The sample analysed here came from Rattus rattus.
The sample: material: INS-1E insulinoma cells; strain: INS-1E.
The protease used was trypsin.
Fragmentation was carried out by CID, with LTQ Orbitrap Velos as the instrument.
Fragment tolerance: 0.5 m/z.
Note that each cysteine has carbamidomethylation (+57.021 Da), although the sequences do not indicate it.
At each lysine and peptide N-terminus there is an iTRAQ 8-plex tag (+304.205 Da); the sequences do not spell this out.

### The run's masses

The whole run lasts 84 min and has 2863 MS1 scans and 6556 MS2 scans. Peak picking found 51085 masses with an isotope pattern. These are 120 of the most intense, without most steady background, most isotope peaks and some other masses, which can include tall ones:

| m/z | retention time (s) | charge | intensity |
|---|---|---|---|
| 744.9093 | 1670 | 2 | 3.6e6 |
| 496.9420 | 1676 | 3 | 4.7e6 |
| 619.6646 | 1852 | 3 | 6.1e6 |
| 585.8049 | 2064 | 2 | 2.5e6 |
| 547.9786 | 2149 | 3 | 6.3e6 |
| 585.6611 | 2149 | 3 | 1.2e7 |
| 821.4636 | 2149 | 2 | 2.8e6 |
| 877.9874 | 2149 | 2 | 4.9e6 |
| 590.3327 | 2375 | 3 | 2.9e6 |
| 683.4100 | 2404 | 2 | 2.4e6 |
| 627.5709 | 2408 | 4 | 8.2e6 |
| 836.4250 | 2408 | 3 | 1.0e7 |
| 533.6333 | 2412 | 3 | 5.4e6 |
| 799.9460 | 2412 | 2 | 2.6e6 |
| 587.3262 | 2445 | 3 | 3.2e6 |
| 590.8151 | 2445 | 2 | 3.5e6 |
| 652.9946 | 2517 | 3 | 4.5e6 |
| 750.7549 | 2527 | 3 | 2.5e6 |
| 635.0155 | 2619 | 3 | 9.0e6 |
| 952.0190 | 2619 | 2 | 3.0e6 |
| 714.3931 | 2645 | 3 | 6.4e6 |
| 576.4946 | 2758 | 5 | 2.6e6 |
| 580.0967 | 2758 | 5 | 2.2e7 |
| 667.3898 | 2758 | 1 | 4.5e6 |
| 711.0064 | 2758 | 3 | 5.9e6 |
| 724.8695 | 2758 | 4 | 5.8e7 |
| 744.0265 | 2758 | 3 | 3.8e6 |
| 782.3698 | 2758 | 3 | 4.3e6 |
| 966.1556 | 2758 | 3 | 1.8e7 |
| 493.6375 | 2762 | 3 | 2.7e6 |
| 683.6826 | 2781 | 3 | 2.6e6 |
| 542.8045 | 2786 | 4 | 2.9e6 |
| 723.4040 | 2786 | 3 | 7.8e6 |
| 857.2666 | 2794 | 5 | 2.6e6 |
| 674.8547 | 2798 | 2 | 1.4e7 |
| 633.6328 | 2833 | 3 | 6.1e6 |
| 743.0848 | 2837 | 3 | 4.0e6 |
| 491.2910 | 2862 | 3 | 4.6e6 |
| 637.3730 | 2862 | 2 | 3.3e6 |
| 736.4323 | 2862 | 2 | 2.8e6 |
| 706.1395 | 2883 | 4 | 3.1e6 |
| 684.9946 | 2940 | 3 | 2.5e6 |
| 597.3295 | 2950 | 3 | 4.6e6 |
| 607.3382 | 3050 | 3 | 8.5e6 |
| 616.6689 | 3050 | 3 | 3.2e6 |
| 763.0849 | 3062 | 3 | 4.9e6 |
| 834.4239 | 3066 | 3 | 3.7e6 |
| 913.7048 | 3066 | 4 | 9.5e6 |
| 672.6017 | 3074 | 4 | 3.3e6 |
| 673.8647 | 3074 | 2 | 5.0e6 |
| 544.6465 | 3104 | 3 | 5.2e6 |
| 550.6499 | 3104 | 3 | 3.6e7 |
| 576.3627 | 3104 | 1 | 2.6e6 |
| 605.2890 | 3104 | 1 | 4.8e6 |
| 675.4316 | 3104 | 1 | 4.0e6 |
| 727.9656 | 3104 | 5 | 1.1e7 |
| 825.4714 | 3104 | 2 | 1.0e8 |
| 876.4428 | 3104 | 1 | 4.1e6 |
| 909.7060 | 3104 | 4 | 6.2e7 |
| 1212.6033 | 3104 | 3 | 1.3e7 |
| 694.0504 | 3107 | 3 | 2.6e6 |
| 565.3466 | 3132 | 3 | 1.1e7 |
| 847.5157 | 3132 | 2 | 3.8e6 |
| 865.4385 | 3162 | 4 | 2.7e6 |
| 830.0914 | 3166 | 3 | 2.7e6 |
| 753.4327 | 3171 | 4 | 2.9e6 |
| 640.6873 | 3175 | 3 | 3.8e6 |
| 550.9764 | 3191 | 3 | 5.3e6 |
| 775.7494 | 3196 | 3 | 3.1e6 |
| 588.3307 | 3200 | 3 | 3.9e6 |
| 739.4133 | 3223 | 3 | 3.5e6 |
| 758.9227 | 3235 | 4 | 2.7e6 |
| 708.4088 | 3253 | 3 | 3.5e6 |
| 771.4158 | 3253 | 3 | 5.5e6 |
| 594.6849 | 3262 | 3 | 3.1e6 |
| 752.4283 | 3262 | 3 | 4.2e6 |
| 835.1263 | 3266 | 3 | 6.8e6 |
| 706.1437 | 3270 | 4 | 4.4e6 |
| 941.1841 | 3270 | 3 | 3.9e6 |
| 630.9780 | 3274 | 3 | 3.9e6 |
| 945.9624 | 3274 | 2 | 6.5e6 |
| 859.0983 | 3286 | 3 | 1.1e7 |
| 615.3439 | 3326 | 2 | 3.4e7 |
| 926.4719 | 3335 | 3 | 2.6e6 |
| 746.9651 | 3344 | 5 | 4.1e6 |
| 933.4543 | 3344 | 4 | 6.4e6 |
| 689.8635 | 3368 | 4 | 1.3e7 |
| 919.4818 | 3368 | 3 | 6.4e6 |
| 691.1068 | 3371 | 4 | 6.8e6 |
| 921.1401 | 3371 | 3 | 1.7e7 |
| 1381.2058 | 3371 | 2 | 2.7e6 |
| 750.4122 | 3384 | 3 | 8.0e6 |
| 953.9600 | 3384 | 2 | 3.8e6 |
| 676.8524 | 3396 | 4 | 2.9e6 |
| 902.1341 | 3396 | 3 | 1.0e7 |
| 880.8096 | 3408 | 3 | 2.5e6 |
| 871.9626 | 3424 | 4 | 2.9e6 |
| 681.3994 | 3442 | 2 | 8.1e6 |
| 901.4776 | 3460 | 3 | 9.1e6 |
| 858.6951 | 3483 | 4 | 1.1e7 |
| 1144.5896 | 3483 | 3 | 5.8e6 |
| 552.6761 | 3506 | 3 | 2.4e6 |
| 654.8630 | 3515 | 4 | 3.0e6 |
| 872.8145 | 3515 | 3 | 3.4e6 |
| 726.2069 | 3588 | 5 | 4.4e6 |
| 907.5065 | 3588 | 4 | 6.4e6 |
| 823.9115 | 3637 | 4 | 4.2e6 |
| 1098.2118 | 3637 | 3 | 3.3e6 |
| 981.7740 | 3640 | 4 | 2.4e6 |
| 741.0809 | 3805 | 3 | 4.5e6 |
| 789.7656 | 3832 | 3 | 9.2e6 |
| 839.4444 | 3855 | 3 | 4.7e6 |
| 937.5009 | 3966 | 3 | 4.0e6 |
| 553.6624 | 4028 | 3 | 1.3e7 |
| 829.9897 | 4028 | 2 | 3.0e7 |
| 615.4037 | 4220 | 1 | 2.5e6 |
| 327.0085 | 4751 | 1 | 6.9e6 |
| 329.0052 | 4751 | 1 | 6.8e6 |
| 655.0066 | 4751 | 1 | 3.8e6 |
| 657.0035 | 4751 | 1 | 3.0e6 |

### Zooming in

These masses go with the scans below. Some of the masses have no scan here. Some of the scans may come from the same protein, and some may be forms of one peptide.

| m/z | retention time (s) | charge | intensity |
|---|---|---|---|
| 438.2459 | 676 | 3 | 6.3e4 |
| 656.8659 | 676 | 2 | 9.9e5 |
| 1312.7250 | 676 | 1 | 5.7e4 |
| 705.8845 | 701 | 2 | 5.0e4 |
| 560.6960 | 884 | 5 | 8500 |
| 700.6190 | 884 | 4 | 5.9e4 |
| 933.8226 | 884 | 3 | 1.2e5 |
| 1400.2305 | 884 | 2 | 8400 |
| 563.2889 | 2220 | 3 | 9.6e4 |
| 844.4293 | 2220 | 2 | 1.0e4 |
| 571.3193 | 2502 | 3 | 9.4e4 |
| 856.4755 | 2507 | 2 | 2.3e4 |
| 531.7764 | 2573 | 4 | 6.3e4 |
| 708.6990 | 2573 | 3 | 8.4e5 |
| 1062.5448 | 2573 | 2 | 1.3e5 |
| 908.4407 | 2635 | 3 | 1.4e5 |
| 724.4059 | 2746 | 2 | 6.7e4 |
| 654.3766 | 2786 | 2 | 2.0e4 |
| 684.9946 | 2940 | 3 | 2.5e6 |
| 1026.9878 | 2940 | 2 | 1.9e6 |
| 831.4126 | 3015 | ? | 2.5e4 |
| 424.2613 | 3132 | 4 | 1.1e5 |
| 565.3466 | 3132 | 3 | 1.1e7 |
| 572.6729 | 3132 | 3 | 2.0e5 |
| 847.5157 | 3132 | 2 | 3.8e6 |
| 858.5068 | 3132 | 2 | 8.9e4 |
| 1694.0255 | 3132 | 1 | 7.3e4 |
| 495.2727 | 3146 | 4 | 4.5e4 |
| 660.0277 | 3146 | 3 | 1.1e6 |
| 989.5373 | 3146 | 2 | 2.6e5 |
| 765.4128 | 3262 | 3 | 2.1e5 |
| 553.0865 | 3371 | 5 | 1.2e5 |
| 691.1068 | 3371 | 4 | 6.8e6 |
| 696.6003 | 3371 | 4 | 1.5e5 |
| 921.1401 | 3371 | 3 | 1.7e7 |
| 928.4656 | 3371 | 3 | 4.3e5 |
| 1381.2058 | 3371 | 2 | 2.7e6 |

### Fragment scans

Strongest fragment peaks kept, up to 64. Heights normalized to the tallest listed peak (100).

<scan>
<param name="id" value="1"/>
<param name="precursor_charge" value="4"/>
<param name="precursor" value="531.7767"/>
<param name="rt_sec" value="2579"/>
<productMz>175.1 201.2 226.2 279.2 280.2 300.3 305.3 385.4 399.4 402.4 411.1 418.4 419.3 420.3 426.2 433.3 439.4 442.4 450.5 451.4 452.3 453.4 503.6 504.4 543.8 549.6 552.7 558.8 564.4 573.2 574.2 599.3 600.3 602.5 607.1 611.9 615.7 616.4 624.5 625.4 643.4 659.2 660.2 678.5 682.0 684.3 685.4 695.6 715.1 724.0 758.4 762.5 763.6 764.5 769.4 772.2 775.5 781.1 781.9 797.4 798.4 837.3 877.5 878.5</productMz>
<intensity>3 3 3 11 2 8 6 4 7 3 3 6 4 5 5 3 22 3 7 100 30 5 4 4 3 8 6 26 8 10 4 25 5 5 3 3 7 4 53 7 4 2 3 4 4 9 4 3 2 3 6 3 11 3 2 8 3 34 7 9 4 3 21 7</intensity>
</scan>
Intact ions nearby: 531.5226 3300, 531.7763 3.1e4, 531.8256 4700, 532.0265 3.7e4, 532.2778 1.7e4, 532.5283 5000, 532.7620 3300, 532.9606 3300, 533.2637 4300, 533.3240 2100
Peaks accounted for: 451.4 -> y1, 564.4 -> y2, 678.5 -> y3, 624.5 -> y8²⁺, 682.0 -> y9²⁺, 763.6 -> y10²⁺, 599.3 -> b2, 300.3 -> b2²⁺, 762.5 -> b3, 877.5 -> b4, 439.4 -> b4²⁺, 781.1 -> b10²⁺, 600.3 -> b2 13C, 878.5 -> b4 13C
Likeliest peptide: FM[Oxidation]YDPQTDQNIK (confident)
Source protein: Ubiquitin carboxyl-terminal hydrolase 7 (Usp7, Q4VSI4, Rattus norvegicus)

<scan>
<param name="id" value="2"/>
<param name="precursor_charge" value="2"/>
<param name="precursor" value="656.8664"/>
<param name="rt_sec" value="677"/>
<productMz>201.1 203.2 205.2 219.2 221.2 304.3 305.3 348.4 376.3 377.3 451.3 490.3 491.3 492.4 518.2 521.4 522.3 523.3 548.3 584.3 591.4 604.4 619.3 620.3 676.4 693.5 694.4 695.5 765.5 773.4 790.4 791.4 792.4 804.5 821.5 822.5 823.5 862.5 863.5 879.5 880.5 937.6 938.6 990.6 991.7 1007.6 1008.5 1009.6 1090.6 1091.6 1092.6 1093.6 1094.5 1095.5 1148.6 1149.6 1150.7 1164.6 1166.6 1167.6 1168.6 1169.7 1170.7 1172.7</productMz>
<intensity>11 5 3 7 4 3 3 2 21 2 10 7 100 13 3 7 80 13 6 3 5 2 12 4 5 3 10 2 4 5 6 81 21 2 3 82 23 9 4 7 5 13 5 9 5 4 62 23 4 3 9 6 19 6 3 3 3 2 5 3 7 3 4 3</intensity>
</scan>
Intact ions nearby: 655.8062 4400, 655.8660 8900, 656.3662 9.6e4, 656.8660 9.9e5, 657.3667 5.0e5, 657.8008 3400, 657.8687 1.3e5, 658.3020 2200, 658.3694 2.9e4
Peaks accounted for: 451.3 -> y1, 522.3 -> y2, 694.4 -> y4, 765.5 -> y5, 822.5 -> y6, 937.6 -> y7, 376.3 -> b1, 491.3 -> b2, 548.3 -> b3, 619.3 -> b4, 791.4 -> b6, 862.5 -> b7, 804.5 -> y6-H2O, 773.4 -> b6-H2O, 348.4 -> a1, 591.4 -> a4, 377.3 -> b1 13C, 492.4 -> b2 13C, 523.3 -> y2 13C, 695.5 -> y4 13C, 792.4 -> b6 13C, 823.5 -> y6 13C, 863.5 -> b7 13C, 938.6 -> y7 13C
Likeliest peptide: ADGAGDAK (confident)
Source protein: Non-histone chromosomal protein HMG-17 (ENSRNOG00000068549, A0A8I6AC51, Rattus norvegicus)

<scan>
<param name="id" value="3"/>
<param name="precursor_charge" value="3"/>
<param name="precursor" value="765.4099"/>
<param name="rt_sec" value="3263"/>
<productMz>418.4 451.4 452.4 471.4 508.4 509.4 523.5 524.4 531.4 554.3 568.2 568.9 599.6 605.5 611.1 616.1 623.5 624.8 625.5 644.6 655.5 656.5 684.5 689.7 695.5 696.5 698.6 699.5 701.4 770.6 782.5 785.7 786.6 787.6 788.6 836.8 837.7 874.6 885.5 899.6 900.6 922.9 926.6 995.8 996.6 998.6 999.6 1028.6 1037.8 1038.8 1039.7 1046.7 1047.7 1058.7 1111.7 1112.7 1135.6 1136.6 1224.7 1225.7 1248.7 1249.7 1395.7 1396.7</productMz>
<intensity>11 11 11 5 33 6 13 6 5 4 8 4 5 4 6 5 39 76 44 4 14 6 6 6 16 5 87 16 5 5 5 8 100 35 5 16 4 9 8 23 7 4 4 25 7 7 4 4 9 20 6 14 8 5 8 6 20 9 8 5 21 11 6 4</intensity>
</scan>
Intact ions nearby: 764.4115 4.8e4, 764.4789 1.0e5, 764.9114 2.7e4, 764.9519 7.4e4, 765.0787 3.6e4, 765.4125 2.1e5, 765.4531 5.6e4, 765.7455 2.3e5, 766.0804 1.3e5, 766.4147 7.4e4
Peaks accounted for: 451.4 -> y1, 508.4 -> y2, 623.5 -> y3, 786.6 -> y4, 899.6 -> y5, 1046.7 -> y6, 644.6 -> y8²⁺, 523.5 -> b2, 418.4 -> b6²⁺, 1135.6 -> b9, 568.2 -> b9²⁺, 1248.7 -> b10, 624.8 -> b10²⁺, 1395.7 -> b11, 698.6 -> b11²⁺, 836.8 -> b13²⁺, 605.5 -> y3-H2O, 1028.6 -> y6-H2O, 509.4 -> y2 13C, 524.4 -> b2 13C, 787.6 -> y4 13C, 900.6 -> y5 13C, 1047.7 -> y6 13C, 1136.6 -> b9 13C, 1249.7 -> b10 13C, 1396.7 -> b11 13C
Likeliest peptide: FAT[Dehydrated]ASADGQIFIYDGK (possible); or FATASAD[Dehydrated]GQIFIYDGK (unlikely); or FATAS[Dehydrated]ADGQIFIYDGK (unlikely)
The fragments leave the site open.
Source protein: WD repeat-containing protein 1 (Wdr1, Q5RKI0, Rattus norvegicus)

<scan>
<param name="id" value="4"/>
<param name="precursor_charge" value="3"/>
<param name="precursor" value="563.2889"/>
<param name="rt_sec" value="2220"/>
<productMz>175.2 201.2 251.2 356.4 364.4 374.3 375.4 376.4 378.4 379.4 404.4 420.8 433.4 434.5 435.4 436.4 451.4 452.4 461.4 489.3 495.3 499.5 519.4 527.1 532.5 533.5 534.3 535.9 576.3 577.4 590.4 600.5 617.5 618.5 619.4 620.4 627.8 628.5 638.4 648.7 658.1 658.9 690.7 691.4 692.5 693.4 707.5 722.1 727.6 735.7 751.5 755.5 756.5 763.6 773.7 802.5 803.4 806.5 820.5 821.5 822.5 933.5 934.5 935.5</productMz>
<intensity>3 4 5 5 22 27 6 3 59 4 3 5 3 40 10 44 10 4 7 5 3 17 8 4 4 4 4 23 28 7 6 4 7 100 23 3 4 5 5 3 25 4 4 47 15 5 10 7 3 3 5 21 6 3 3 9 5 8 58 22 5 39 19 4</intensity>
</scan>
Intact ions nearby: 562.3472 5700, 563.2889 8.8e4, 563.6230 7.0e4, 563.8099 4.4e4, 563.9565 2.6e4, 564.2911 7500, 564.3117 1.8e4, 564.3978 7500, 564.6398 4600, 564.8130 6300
Peaks accounted for: 175.2 -> y1, 374.3 -> y3, 489.3 -> y4, 576.3 -> y5, 691.4 -> y6, 820.5 -> y7, 933.5 -> y8, 535.9 -> y9²⁺, 434.5 -> b1, 618.5 -> b3, 755.5 -> b4, 378.4 -> b4²⁺, 499.5 -> b6²⁺, 658.1 -> b9²⁺, 722.1 -> b10²⁺, 802.5 -> y7-H2O, 519.4 -> a2, 590.4 -> a3, 375.4 -> y3 13C, 435.4 -> b1 13C, 577.4 -> y5 13C, 619.4 -> b3 13C, 692.5 -> y6 13C, 756.5 -> b4 13C, 821.5 -> y7 13C, 934.5 -> y8 13C
Likeliest peptide: ELAHLEDSDQAR (confident)
Source protein: Disco-interacting protein 2 homolog A (Dip2a, F1LZ43, Rattus norvegicus)

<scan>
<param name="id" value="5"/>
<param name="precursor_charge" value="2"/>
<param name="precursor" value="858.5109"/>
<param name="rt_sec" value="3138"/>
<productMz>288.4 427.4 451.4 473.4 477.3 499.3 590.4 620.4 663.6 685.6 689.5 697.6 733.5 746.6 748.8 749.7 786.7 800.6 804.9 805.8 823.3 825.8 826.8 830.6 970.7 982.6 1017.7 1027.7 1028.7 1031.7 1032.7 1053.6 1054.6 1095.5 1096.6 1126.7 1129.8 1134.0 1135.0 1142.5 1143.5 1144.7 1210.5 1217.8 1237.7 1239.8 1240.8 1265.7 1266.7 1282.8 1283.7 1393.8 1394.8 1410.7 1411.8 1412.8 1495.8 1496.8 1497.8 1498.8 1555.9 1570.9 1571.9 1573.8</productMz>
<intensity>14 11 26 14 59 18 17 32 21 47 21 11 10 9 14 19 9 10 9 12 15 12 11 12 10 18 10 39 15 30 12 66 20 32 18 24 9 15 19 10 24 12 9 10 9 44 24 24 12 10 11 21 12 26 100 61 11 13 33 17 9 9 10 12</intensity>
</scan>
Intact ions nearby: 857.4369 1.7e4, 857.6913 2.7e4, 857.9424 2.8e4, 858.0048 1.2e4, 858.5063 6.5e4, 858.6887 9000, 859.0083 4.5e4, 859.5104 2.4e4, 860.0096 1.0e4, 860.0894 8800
Peaks accounted for: 451.4 -> y1, 663.6 -> y3, 800.6 -> y4, 970.7 -> y6, 1027.7 -> y7, 1126.7 -> y8, 1239.8 -> y9, 620.4 -> y9²⁺, 477.3 -> b2, 590.4 -> b3, 689.5 -> b4, 746.6 -> b5, 1053.6 -> b8, 1265.7 -> b10, 1237.7 -> a10, 1028.7 -> y7 13C, 1054.6 -> b8 13C, 1240.8 -> y9 13C, 1266.7 -> b10 13C
Likeliest peptide: GDLVGGLDIVK with a sodium ion in place of a proton (+21.982 Da); the site is not settled (probable)
Source protein: Glutaredoxin-3 (Glrx3, Q9JLZ1, Rattus norvegicus)

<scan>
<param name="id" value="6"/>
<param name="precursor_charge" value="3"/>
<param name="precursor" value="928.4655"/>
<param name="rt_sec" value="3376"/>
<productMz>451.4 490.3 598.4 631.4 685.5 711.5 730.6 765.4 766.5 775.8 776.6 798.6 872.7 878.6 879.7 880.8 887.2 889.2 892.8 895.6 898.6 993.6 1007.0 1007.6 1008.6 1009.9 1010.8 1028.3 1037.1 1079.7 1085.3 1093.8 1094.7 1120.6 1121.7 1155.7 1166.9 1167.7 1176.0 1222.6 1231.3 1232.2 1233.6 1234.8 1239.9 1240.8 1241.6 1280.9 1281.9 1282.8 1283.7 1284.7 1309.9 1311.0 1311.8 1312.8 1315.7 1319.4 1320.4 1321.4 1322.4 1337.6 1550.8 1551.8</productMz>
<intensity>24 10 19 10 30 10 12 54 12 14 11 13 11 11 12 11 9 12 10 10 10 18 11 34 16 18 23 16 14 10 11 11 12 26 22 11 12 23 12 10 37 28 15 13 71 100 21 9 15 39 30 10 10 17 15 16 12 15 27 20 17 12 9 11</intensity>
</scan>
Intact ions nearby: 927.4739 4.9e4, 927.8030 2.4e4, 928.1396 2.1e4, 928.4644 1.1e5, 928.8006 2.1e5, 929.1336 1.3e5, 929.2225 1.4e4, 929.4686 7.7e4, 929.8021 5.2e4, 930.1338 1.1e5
Peaks accounted for: 451.4 -> y1, 598.4 -> y2, 711.5 -> y3, 798.6 -> y4, 1337.6 -> y8, 1550.8 -> y10, 775.8 -> y10²⁺, 889.2 -> y12²⁺, 490.3 -> b2, 765.4 -> b4, 878.6 -> b5, 1007.6 -> b6, 1120.6 -> b7, 1233.6 -> b8, 993.6 -> b14²⁺, 1037.1 -> b15²⁺, 1093.8 -> b16²⁺, 766.5 -> b4 13C, 1008.6 -> b6 13C, 1121.7 -> b7 13C, 1551.8 -> y10 13C
Likeliest peptide: GQCDLELINVCNENSLFK plus a sodium ion in place of a proton (+21.982 Da), site not determined (probable)
Source protein: Clathrin heavy chain 1 (Cltc, P11442, Rattus norvegicus)

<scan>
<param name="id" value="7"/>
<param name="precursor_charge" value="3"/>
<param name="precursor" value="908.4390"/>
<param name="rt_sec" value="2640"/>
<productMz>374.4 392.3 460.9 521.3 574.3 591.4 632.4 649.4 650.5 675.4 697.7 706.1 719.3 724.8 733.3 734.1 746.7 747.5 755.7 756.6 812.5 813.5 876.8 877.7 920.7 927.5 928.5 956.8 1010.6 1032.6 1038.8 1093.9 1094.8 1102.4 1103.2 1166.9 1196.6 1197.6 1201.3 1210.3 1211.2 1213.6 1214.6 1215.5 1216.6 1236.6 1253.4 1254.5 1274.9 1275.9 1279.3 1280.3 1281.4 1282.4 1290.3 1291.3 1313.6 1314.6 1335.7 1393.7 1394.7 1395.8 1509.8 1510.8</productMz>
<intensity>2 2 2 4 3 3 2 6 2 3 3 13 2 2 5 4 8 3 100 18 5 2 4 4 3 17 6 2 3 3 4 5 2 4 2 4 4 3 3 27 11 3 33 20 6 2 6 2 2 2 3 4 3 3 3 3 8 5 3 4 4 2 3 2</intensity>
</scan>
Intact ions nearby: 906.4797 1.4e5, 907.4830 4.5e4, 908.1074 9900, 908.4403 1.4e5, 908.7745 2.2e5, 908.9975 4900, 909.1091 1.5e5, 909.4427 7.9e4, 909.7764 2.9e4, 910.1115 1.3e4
Peaks accounted for: 591.4 -> y4, 920.7 -> y7, 1509.8 -> y12, 755.7 -> y12²⁺, 392.3 -> b1, 521.3 -> b2, 649.4 -> b3, 812.5 -> b4, 927.5 -> b5, 1214.6 -> b8, 574.3 -> y4-NH3, 675.4 -> y5-NH3, 1032.6 -> y8-NH3, 1010.6 -> b6-H2O, 1196.6 -> b8-H2O, 706.1 -> y11²⁺ or b10²⁺, 1313.6 -> b9 or y10, 650.5 -> b3 13C, 813.5 -> b4 13C, 928.5 -> b5 13C, 1215.5 -> b8 13C, 1510.8 -> y12 13C
Likeliest peptide: SEQYDTADVPTYEEVTPYRR (confident)
Source protein: MAGUK p55 subfamily member 7 (Mpp7, Q5U2Y3, Rattus norvegicus)

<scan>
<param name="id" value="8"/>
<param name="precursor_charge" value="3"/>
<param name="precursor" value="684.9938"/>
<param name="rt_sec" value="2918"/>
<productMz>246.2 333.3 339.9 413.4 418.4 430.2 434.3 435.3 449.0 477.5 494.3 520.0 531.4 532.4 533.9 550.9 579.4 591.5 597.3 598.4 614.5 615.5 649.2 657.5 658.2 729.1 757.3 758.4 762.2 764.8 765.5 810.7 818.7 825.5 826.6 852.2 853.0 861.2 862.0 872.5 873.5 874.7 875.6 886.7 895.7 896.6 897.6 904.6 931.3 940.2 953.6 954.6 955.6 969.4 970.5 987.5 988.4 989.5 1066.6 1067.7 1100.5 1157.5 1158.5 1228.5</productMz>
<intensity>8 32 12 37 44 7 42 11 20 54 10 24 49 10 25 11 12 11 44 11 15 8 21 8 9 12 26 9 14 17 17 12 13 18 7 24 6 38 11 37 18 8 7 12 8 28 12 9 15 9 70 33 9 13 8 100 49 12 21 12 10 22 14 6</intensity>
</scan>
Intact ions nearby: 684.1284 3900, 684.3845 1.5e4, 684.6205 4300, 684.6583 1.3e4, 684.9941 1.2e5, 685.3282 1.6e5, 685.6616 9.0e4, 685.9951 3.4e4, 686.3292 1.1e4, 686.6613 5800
Peaks accounted for: 246.2 -> y2, 333.3 -> y3, 434.3 -> y4, 597.3 -> y5, 757.3 -> y6, 872.5 -> y7, 987.5 -> y8, 494.3 -> y8²⁺, 1100.5 -> y9, 550.9 -> y9²⁺, 1157.5 -> y10, 1228.5 -> y11, 762.2 -> y13²⁺, 818.7 -> y14²⁺, 418.4 -> b1, 531.4 -> b2, 825.5 -> b4, 413.4 -> b4²⁺, 896.6 -> b5, 953.6 -> b6, 477.5 -> b6²⁺, 1066.6 -> b7, 533.9 -> b7²⁺, 591.5 -> b8²⁺, 649.2 -> b9²⁺, 729.1 -> b10²⁺, 810.7 -> b11²⁺, 861.2 -> b12²⁺, 904.6 -> b13²⁺, 940.2 -> b14²⁺, 969.4 -> y8-H2O, 852.2 -> b12-H2O²⁺, 895.7 -> b13-H2O²⁺, 579.4 -> y10²⁺ or y5-H2O, 435.3 -> y4 13C, 532.4 -> b2 13C, 598.4 -> y5 13C, 758.4 -> y6 13C, 826.6 -> b4 13C, 873.5 -> y7 13C, 897.6 -> b5 13C, 954.6 -> b6 13C, 970.5 -> y8-H2O 13C, 988.4 -> y8 13C, 1067.7 -> b7 13C, 1158.5 -> y10 13C
Likeliest peptide: LLM[Oxidation]M[Oxidation]AGIDDCYTSAR (confident)
Source protein: Small ribosomal subunit protein uS5 (Rps2, P27952, Rattus norvegicus)

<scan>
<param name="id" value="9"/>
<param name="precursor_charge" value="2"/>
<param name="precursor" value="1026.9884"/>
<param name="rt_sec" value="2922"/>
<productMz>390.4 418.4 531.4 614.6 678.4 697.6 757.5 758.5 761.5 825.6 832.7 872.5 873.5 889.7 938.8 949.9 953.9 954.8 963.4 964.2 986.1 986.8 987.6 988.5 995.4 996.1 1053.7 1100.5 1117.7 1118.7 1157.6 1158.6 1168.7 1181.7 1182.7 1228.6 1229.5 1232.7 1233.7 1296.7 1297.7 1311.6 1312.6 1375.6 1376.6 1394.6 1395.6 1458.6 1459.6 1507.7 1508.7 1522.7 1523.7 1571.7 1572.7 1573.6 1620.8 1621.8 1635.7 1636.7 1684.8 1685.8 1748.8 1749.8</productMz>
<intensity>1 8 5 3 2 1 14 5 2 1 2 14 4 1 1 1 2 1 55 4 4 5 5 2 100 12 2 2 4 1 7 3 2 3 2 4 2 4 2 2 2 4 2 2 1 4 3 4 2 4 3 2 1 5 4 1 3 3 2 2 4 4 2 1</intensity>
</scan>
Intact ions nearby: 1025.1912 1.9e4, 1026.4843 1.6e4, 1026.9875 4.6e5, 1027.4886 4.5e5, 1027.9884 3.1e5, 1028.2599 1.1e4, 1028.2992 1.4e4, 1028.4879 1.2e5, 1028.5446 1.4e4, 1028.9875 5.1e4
The same neutral mass as scan 8, in a different charge state and at about the same time. Recurring here: scan 8's b1, b2, y6, y7, y10 and y11.
Peaks accounted for: 757.5 -> y6, 872.5 -> y7, 1157.6 -> y10, 1228.6 -> y11, 1635.7 -> y14, 418.4 -> b1, 531.4 -> b2, 678.4 -> b3, 1181.7 -> b8, 1296.7 -> b9, 390.4 -> a1, 758.5 -> y6 13C, 873.5 -> y7 13C, 1158.6 -> y10 13C, 1182.7 -> b8 13C, 1229.5 -> y11 13C, 1297.7 -> b9 13C, 1636.7 -> y14 13C
Likeliest peptide: LLM[Oxidation]M[Oxidation]AGIDDCYTSAR (confident)
Source protein: Small ribosomal subunit protein uS5 (Rps2, P27952, Rattus norvegicus)

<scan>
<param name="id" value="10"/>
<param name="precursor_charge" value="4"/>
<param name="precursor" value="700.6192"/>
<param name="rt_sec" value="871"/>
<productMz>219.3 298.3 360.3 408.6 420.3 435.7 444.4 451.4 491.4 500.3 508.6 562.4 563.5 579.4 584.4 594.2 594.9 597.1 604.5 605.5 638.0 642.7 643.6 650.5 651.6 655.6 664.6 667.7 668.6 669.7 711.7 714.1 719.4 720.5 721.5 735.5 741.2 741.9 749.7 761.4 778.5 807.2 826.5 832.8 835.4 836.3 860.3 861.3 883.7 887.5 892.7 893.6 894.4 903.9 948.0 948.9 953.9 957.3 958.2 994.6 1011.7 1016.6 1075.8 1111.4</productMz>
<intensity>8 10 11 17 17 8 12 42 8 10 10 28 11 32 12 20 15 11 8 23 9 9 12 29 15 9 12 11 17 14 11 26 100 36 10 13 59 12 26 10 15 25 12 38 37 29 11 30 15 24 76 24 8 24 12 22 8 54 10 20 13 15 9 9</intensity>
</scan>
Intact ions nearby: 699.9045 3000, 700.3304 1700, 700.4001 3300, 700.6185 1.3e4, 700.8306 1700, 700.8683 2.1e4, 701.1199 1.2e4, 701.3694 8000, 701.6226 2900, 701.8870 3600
Peaks accounted for: 451.4 -> y1, 579.4 -> y2, 650.5 -> y3, 778.5 -> y4, 893.6 -> y5, 994.6 -> y6, 714.1 -> y7²⁺, 749.7 -> y8²⁺, 807.2 -> y9²⁺, 835.4 -> y10²⁺, 892.7 -> y11²⁺, 957.3 -> y12²⁺, 420.3 -> b1, 491.4 -> b2, 605.5 -> b3, 719.4 -> b4, 887.5 -> b6, 1016.6 -> b7, 903.9 -> b12²⁺, 1011.7 -> b14²⁺, 1075.8 -> b15²⁺, 1111.4 -> b16²⁺, 562.4 -> y2-NH3, 563.5 -> y2-NH3 13C, 651.6 -> y3 13C, 720.5 -> b4 13C, 894.4 -> y5 13C
Likeliest peptide: DANNPAENGDAKTDQAQK (confident)
Source protein: Non-histone chromosomal protein HMG-17 (ENSRNOG00000068549, A0A8I6AC51, Rattus norvegicus)

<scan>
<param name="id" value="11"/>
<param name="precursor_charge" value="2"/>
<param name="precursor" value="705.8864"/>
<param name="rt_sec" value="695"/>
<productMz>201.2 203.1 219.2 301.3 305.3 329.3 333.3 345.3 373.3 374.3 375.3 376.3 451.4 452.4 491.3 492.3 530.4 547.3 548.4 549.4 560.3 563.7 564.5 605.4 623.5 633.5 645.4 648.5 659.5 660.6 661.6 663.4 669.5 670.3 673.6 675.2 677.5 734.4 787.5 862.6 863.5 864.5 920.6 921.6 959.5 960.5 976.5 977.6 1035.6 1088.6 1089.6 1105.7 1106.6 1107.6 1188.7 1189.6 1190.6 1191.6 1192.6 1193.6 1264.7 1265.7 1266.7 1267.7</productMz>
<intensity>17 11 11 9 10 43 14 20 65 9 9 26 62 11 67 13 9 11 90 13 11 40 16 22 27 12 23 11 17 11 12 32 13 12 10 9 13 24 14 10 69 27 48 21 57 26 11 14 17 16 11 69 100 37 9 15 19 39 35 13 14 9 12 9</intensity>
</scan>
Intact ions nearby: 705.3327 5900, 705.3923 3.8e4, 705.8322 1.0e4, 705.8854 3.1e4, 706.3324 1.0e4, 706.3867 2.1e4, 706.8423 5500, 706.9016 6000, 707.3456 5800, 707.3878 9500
Peaks accounted for: 451.4 -> y1, 548.4 -> y2, 677.5 -> y3, 920.6 -> y5, 1035.6 -> y6, 376.3 -> b1, 491.3 -> b2, 605.4 -> b3, 734.4 -> b4, 863.5 -> b5, 530.4 -> y2-H2O, 659.5 -> y3-H2O, 452.4 -> y1 13C, 492.3 -> b2 13C, 549.4 -> y2 13C, 864.5 -> b5 13C, 921.6 -> y5 13C
Likeliest peptide: ADNEEPK (confident)
Source protein: Nuclear pore complex protein Nup153 (Nup153, P49791, Rattus norvegicus)

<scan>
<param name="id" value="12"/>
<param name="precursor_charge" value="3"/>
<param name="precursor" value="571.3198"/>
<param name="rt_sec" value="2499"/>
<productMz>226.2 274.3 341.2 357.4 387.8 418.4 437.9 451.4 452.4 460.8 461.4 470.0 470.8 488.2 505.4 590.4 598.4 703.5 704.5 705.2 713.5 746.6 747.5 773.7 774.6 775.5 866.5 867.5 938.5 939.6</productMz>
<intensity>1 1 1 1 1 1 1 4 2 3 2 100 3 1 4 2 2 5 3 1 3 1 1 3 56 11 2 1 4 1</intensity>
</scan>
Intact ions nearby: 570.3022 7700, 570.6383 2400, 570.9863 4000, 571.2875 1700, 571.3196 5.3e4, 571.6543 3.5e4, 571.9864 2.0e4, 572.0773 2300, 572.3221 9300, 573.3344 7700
Peaks accounted for: 451.4 -> y1, 713.5 -> y3, 938.5 -> y5, 470.0 -> y5²⁺, 505.4 -> y6²⁺, 418.4 -> b1, 590.4 -> b3, 703.5 -> b4, 774.6 -> b5, 460.8 -> y5-H2O²⁺, 704.5 -> b4 13C, 775.5 -> b5 13C, 939.6 -> y5 13C
Likeliest peptide: IGDLAPQDM[Oxidation]K (confident)
Source protein: Rho GTPase-activating protein 18 (Arhgap18, A6JPF6, Rattus norvegicus)

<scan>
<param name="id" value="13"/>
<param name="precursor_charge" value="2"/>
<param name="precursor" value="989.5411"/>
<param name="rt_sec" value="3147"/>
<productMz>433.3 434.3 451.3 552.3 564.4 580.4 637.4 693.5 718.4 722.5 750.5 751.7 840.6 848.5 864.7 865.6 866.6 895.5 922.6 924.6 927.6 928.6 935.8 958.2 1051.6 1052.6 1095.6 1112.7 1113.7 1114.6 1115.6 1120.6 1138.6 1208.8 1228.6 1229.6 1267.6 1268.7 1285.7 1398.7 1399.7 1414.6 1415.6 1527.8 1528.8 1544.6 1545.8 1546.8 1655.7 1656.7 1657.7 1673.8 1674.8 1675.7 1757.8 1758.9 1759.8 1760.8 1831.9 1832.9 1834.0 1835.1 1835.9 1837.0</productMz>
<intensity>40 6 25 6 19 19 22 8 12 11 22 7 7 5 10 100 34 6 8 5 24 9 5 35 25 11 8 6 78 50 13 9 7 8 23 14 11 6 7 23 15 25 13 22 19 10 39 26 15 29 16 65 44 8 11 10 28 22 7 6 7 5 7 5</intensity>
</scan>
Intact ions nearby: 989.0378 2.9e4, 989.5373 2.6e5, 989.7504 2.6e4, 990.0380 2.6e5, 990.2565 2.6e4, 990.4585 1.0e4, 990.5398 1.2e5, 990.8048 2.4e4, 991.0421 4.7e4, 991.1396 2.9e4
Peaks accounted for: 451.3 -> y1, 564.4 -> y2, 693.5 -> y3, 840.6 -> y4, 927.6 -> y5, 1113.7 -> y7, 1228.6 -> y8, 1398.7 -> y10, 1545.8 -> y11, 433.3 -> b1, 580.4 -> b2, 637.4 -> b3, 750.5 -> b4, 865.6 -> b5, 922.6 -> b6, 1051.6 -> b7, 1138.6 -> b8, 1285.7 -> b9, 1414.6 -> b10, 1527.8 -> b11, 1095.6 -> y7-H2O, 848.5 -> b5-NH3, 1120.6 -> b8-H2O, 1267.6 -> b9-H2O, 552.3 -> a2, 722.5 -> a4, 751.7 -> b4 13C, 866.6 -> b5 13C, 928.6 -> y5 13C, 1052.6 -> b7 13C, 1114.6 -> y7 13C, 1229.6 -> y8 13C, 1399.7 -> y10 13C, 1415.6 -> b10 13C, 1546.8 -> y11 13C
Likeliest peptide: QFGIDGESFELK (confident)
Source protein: RNA 3'-terminal phosphate cyclase-like protein (Rcl1, A6I0V4, Rattus norvegicus)

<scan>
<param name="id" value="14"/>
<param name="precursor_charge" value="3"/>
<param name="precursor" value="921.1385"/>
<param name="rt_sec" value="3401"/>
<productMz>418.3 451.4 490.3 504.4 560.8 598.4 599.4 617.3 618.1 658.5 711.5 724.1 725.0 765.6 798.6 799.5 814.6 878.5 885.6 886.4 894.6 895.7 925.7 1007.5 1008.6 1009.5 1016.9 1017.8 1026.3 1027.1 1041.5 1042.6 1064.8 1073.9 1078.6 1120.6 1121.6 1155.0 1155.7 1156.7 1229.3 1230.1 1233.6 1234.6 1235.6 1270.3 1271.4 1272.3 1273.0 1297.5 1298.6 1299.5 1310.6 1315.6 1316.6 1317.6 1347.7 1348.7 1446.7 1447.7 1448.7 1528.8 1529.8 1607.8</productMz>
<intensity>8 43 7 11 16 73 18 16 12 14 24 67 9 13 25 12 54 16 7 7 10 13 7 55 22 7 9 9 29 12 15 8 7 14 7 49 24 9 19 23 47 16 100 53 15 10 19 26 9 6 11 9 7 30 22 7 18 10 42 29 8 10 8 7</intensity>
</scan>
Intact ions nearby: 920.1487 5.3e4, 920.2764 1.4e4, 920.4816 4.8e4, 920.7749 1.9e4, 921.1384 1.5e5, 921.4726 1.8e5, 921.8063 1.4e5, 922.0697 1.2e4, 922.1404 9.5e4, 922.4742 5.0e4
Against scan 6, the neutral mass is about 21.98 Da lighter. The peaks in common include that scan's b5, b6, b7, b8, y1, y2, y3 and y4. Moved by the same mass, divided by the ion's charge: that scan's b15²⁺ to 1026.3, y8 to 1315.6, y10 to 1528.8.
Peaks accounted for: 451.4 -> y1, 598.4 -> y2, 711.5 -> y3, 798.6 -> y4, 1041.5 -> y6, 1155.7 -> y7, 1315.6 -> y8, 658.5 -> y8²⁺, 1528.8 -> y10, 490.3 -> b2, 878.5 -> b5, 1007.5 -> b6, 1120.6 -> b7, 560.8 -> b7²⁺, 1233.6 -> b8, 1347.7 -> b9, 1446.7 -> b10, 724.1 -> b10²⁺, 925.7 -> b13²⁺, 1026.3 -> b15²⁺, 894.6 -> y5-H2O, 1298.6 -> y8-NH3, 1016.9 -> b15-H2O²⁺, 599.4 -> y2 13C, 799.5 -> y4 13C, 1008.6 -> b6 13C, 1042.6 -> y6 13C, 1121.6 -> b7 13C, 1234.6 -> b8 13C, 1299.5 -> y8-NH3 13C, 1316.6 -> y8 13C, 1348.7 -> b9 13C, 1447.7 -> b10 13C, 1529.8 -> y10 13C
Likeliest peptide: GQCDLELINVCNENSLFK (confident)
Source protein: Clathrin heavy chain 1 (Cltc, P11442, Rattus norvegicus)

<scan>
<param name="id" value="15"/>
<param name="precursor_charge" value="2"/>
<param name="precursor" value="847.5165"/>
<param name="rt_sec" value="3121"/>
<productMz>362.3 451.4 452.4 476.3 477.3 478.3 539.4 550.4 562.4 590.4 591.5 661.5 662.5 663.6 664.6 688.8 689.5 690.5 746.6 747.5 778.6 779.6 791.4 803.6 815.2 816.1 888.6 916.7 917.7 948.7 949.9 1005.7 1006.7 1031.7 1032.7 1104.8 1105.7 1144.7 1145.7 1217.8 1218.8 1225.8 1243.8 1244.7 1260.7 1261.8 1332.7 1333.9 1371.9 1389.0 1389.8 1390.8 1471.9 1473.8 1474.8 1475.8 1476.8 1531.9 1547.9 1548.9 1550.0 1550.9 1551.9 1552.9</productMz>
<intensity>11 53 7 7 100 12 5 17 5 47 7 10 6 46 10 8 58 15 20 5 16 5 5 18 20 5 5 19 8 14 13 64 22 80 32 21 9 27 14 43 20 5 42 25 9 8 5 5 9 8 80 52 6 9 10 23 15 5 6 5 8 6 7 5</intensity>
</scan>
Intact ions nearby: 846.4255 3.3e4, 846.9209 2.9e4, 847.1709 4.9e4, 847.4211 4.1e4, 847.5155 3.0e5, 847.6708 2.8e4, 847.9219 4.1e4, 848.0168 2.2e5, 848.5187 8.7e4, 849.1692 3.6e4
Against scan 5, this peptide measures about 21.99 Da lighter. The peaks in common include scan 5's b2, b3, b4, b5, y1 and y3. Moved by the same mass: scan 5's b8 to 1031.7, b10 to 1243.8, y4 to 778.6, y6 to 948.7, y7 to 1005.7.
Peaks accounted for: 451.4 -> y1, 550.4 -> y2, 663.6 -> y3, 778.6 -> y4, 948.7 -> y6, 1005.7 -> y7, 1104.8 -> y8, 1217.8 -> y9, 1332.7 -> y10, 362.3 -> b1, 477.3 -> b2, 590.4 -> b3, 689.5 -> b4, 746.6 -> b5, 803.6 -> b6, 916.7 -> b7, 1031.7 -> b8, 1144.7 -> b9, 1243.8 -> b10, 1225.8 -> b10-H2O, 562.4 -> a3, 661.5 -> a4, 888.6 -> a7, 452.4 -> y1 13C, 478.3 -> b2 13C, 591.5 -> b3 13C, 664.6 -> y3 13C, 690.5 -> b4 13C, 747.5 -> b5 13C, 779.6 -> y4 13C, 917.7 -> b7 13C, 1006.7 -> y7 13C, 1032.7 -> b8 13C, 1105.7 -> y8 13C, 1145.7 -> b9 13C, 1218.8 -> y9 13C, 1244.7 -> b10 13C, 1333.9 -> y10 13C
Likeliest peptide: GDLVGGLDIVK (confident)
Source protein: Glutaredoxin-3 (Glrx3, Q9JLZ1, Rattus norvegicus)

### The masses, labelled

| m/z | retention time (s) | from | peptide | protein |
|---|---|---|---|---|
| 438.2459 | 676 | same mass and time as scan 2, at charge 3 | ADGAGDAK | Non-histone chromosomal protein HMG-17 (A0A8I6AC51) |
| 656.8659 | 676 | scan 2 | ADGAGDAK | Non-histone chromosomal protein HMG-17 (A0A8I6AC51) |
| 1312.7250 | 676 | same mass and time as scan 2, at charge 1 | ADGAGDAK | Non-histone chromosomal protein HMG-17 (A0A8I6AC51) |
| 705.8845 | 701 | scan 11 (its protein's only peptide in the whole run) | ADNEEPK | Nup153 (rests on one peptide) |
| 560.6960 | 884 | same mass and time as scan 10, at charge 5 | DANNPAENGDAKTDQAQK | Non-histone chromosomal protein HMG-17 (A0A8I6AC51) |
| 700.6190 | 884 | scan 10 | DANNPAENGDAKTDQAQK | Non-histone chromosomal protein HMG-17 (A0A8I6AC51) |
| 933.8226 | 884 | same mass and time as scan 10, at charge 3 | DANNPAENGDAKTDQAQK | Non-histone chromosomal protein HMG-17 (A0A8I6AC51) |
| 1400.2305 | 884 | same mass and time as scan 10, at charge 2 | DANNPAENGDAKTDQAQK | Non-histone chromosomal protein HMG-17 (A0A8I6AC51) |
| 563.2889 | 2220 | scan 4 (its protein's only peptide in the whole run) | ELAHLEDSDQAR | Dip2a (rests on one peptide) |
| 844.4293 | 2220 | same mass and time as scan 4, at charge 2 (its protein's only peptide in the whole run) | ELAHLEDSDQAR | Dip2a (rests on one peptide) |
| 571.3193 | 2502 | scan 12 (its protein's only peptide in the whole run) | IGDLAPQDM[Oxidation]K | Arhgap18 (rests on one peptide) |
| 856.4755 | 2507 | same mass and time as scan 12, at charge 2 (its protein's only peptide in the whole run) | IGDLAPQDM[Oxidation]K | Arhgap18 (rests on one peptide) |
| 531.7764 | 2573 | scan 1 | FM[Oxidation]YDPQTDQNIK | Usp7 |
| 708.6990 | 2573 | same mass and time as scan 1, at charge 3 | FM[Oxidation]YDPQTDQNIK | Usp7 |
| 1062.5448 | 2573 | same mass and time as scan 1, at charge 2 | FM[Oxidation]YDPQTDQNIK | Usp7 |
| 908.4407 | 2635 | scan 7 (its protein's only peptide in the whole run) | SEQYDTADVPTYEEVTPYRR | Mpp7 (rests on one peptide) |
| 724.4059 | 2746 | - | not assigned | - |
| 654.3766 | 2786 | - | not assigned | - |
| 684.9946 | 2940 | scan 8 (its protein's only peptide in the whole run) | LLM[Oxidation]M[Oxidation]AGIDDCYTSAR | Rps2 (rests on one peptide) |
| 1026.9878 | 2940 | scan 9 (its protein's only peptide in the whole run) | LLM[Oxidation]M[Oxidation]AGIDDCYTSAR | Rps2 (rests on one peptide) |
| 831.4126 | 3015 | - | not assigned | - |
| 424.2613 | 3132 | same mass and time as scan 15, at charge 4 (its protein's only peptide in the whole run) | GDLVGGLDIVK | Glrx3 (rests on one peptide) |
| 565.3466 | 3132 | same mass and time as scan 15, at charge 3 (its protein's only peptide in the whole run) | GDLVGGLDIVK | Glrx3 (rests on one peptide) |
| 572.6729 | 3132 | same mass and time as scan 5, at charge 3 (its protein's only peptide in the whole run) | GDLVGGLDIVK, carrying a sodium ion in place of a proton (+21.982 Da) at an undetermined site | Glrx3 (rests on one peptide) |
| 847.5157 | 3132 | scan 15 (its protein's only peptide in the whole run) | GDLVGGLDIVK | Glrx3 (rests on one peptide) |
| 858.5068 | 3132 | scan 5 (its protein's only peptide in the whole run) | GDLVGGLDIVK, carrying a sodium ion in place of a proton (+21.982 Da) at an undetermined site | Glrx3 (rests on one peptide) |
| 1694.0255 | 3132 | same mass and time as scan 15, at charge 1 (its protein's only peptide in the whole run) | GDLVGGLDIVK | Glrx3 (rests on one peptide) |
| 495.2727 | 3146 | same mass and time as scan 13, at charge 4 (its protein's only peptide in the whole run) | QFGIDGESFELK | Rcl1 (rests on one peptide) |
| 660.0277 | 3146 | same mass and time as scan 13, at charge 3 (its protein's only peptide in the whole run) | QFGIDGESFELK | Rcl1 (rests on one peptide) |
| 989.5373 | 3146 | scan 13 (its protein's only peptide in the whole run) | QFGIDGESFELK | Rcl1 (rests on one peptide) |
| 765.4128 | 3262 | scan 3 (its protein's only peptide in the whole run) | FAT[Dehydrated]ASADGQIFIYDGK (site uncertain) | Wdr1 (rests on one peptide) |
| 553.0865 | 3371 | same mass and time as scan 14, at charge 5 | GQCDLELINVCNENSLFK | Cltc |
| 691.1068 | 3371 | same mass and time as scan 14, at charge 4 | GQCDLELINVCNENSLFK | Cltc |
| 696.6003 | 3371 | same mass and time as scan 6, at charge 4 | GQCDLELINVCNENSLFK with a sodium ion in place of a proton (+21.982 Da) (unlocalised) | Cltc |
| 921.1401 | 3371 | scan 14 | GQCDLELINVCNENSLFK | Cltc |
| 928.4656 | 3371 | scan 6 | GQCDLELINVCNENSLFK, carrying a sodium ion in place of a proton (+21.982 Da) at an undetermined site | Cltc |
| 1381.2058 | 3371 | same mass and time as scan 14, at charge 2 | GQCDLELINVCNENSLFK | Cltc |

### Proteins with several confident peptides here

- Scans 2 and 10: 2 peptides of Non-histone chromosomal protein HMG-17 (ENSRNOG00000068549, A0A8I6AC51, Rattus norvegicus). These scans cover residues 65-90 of its 90 residues.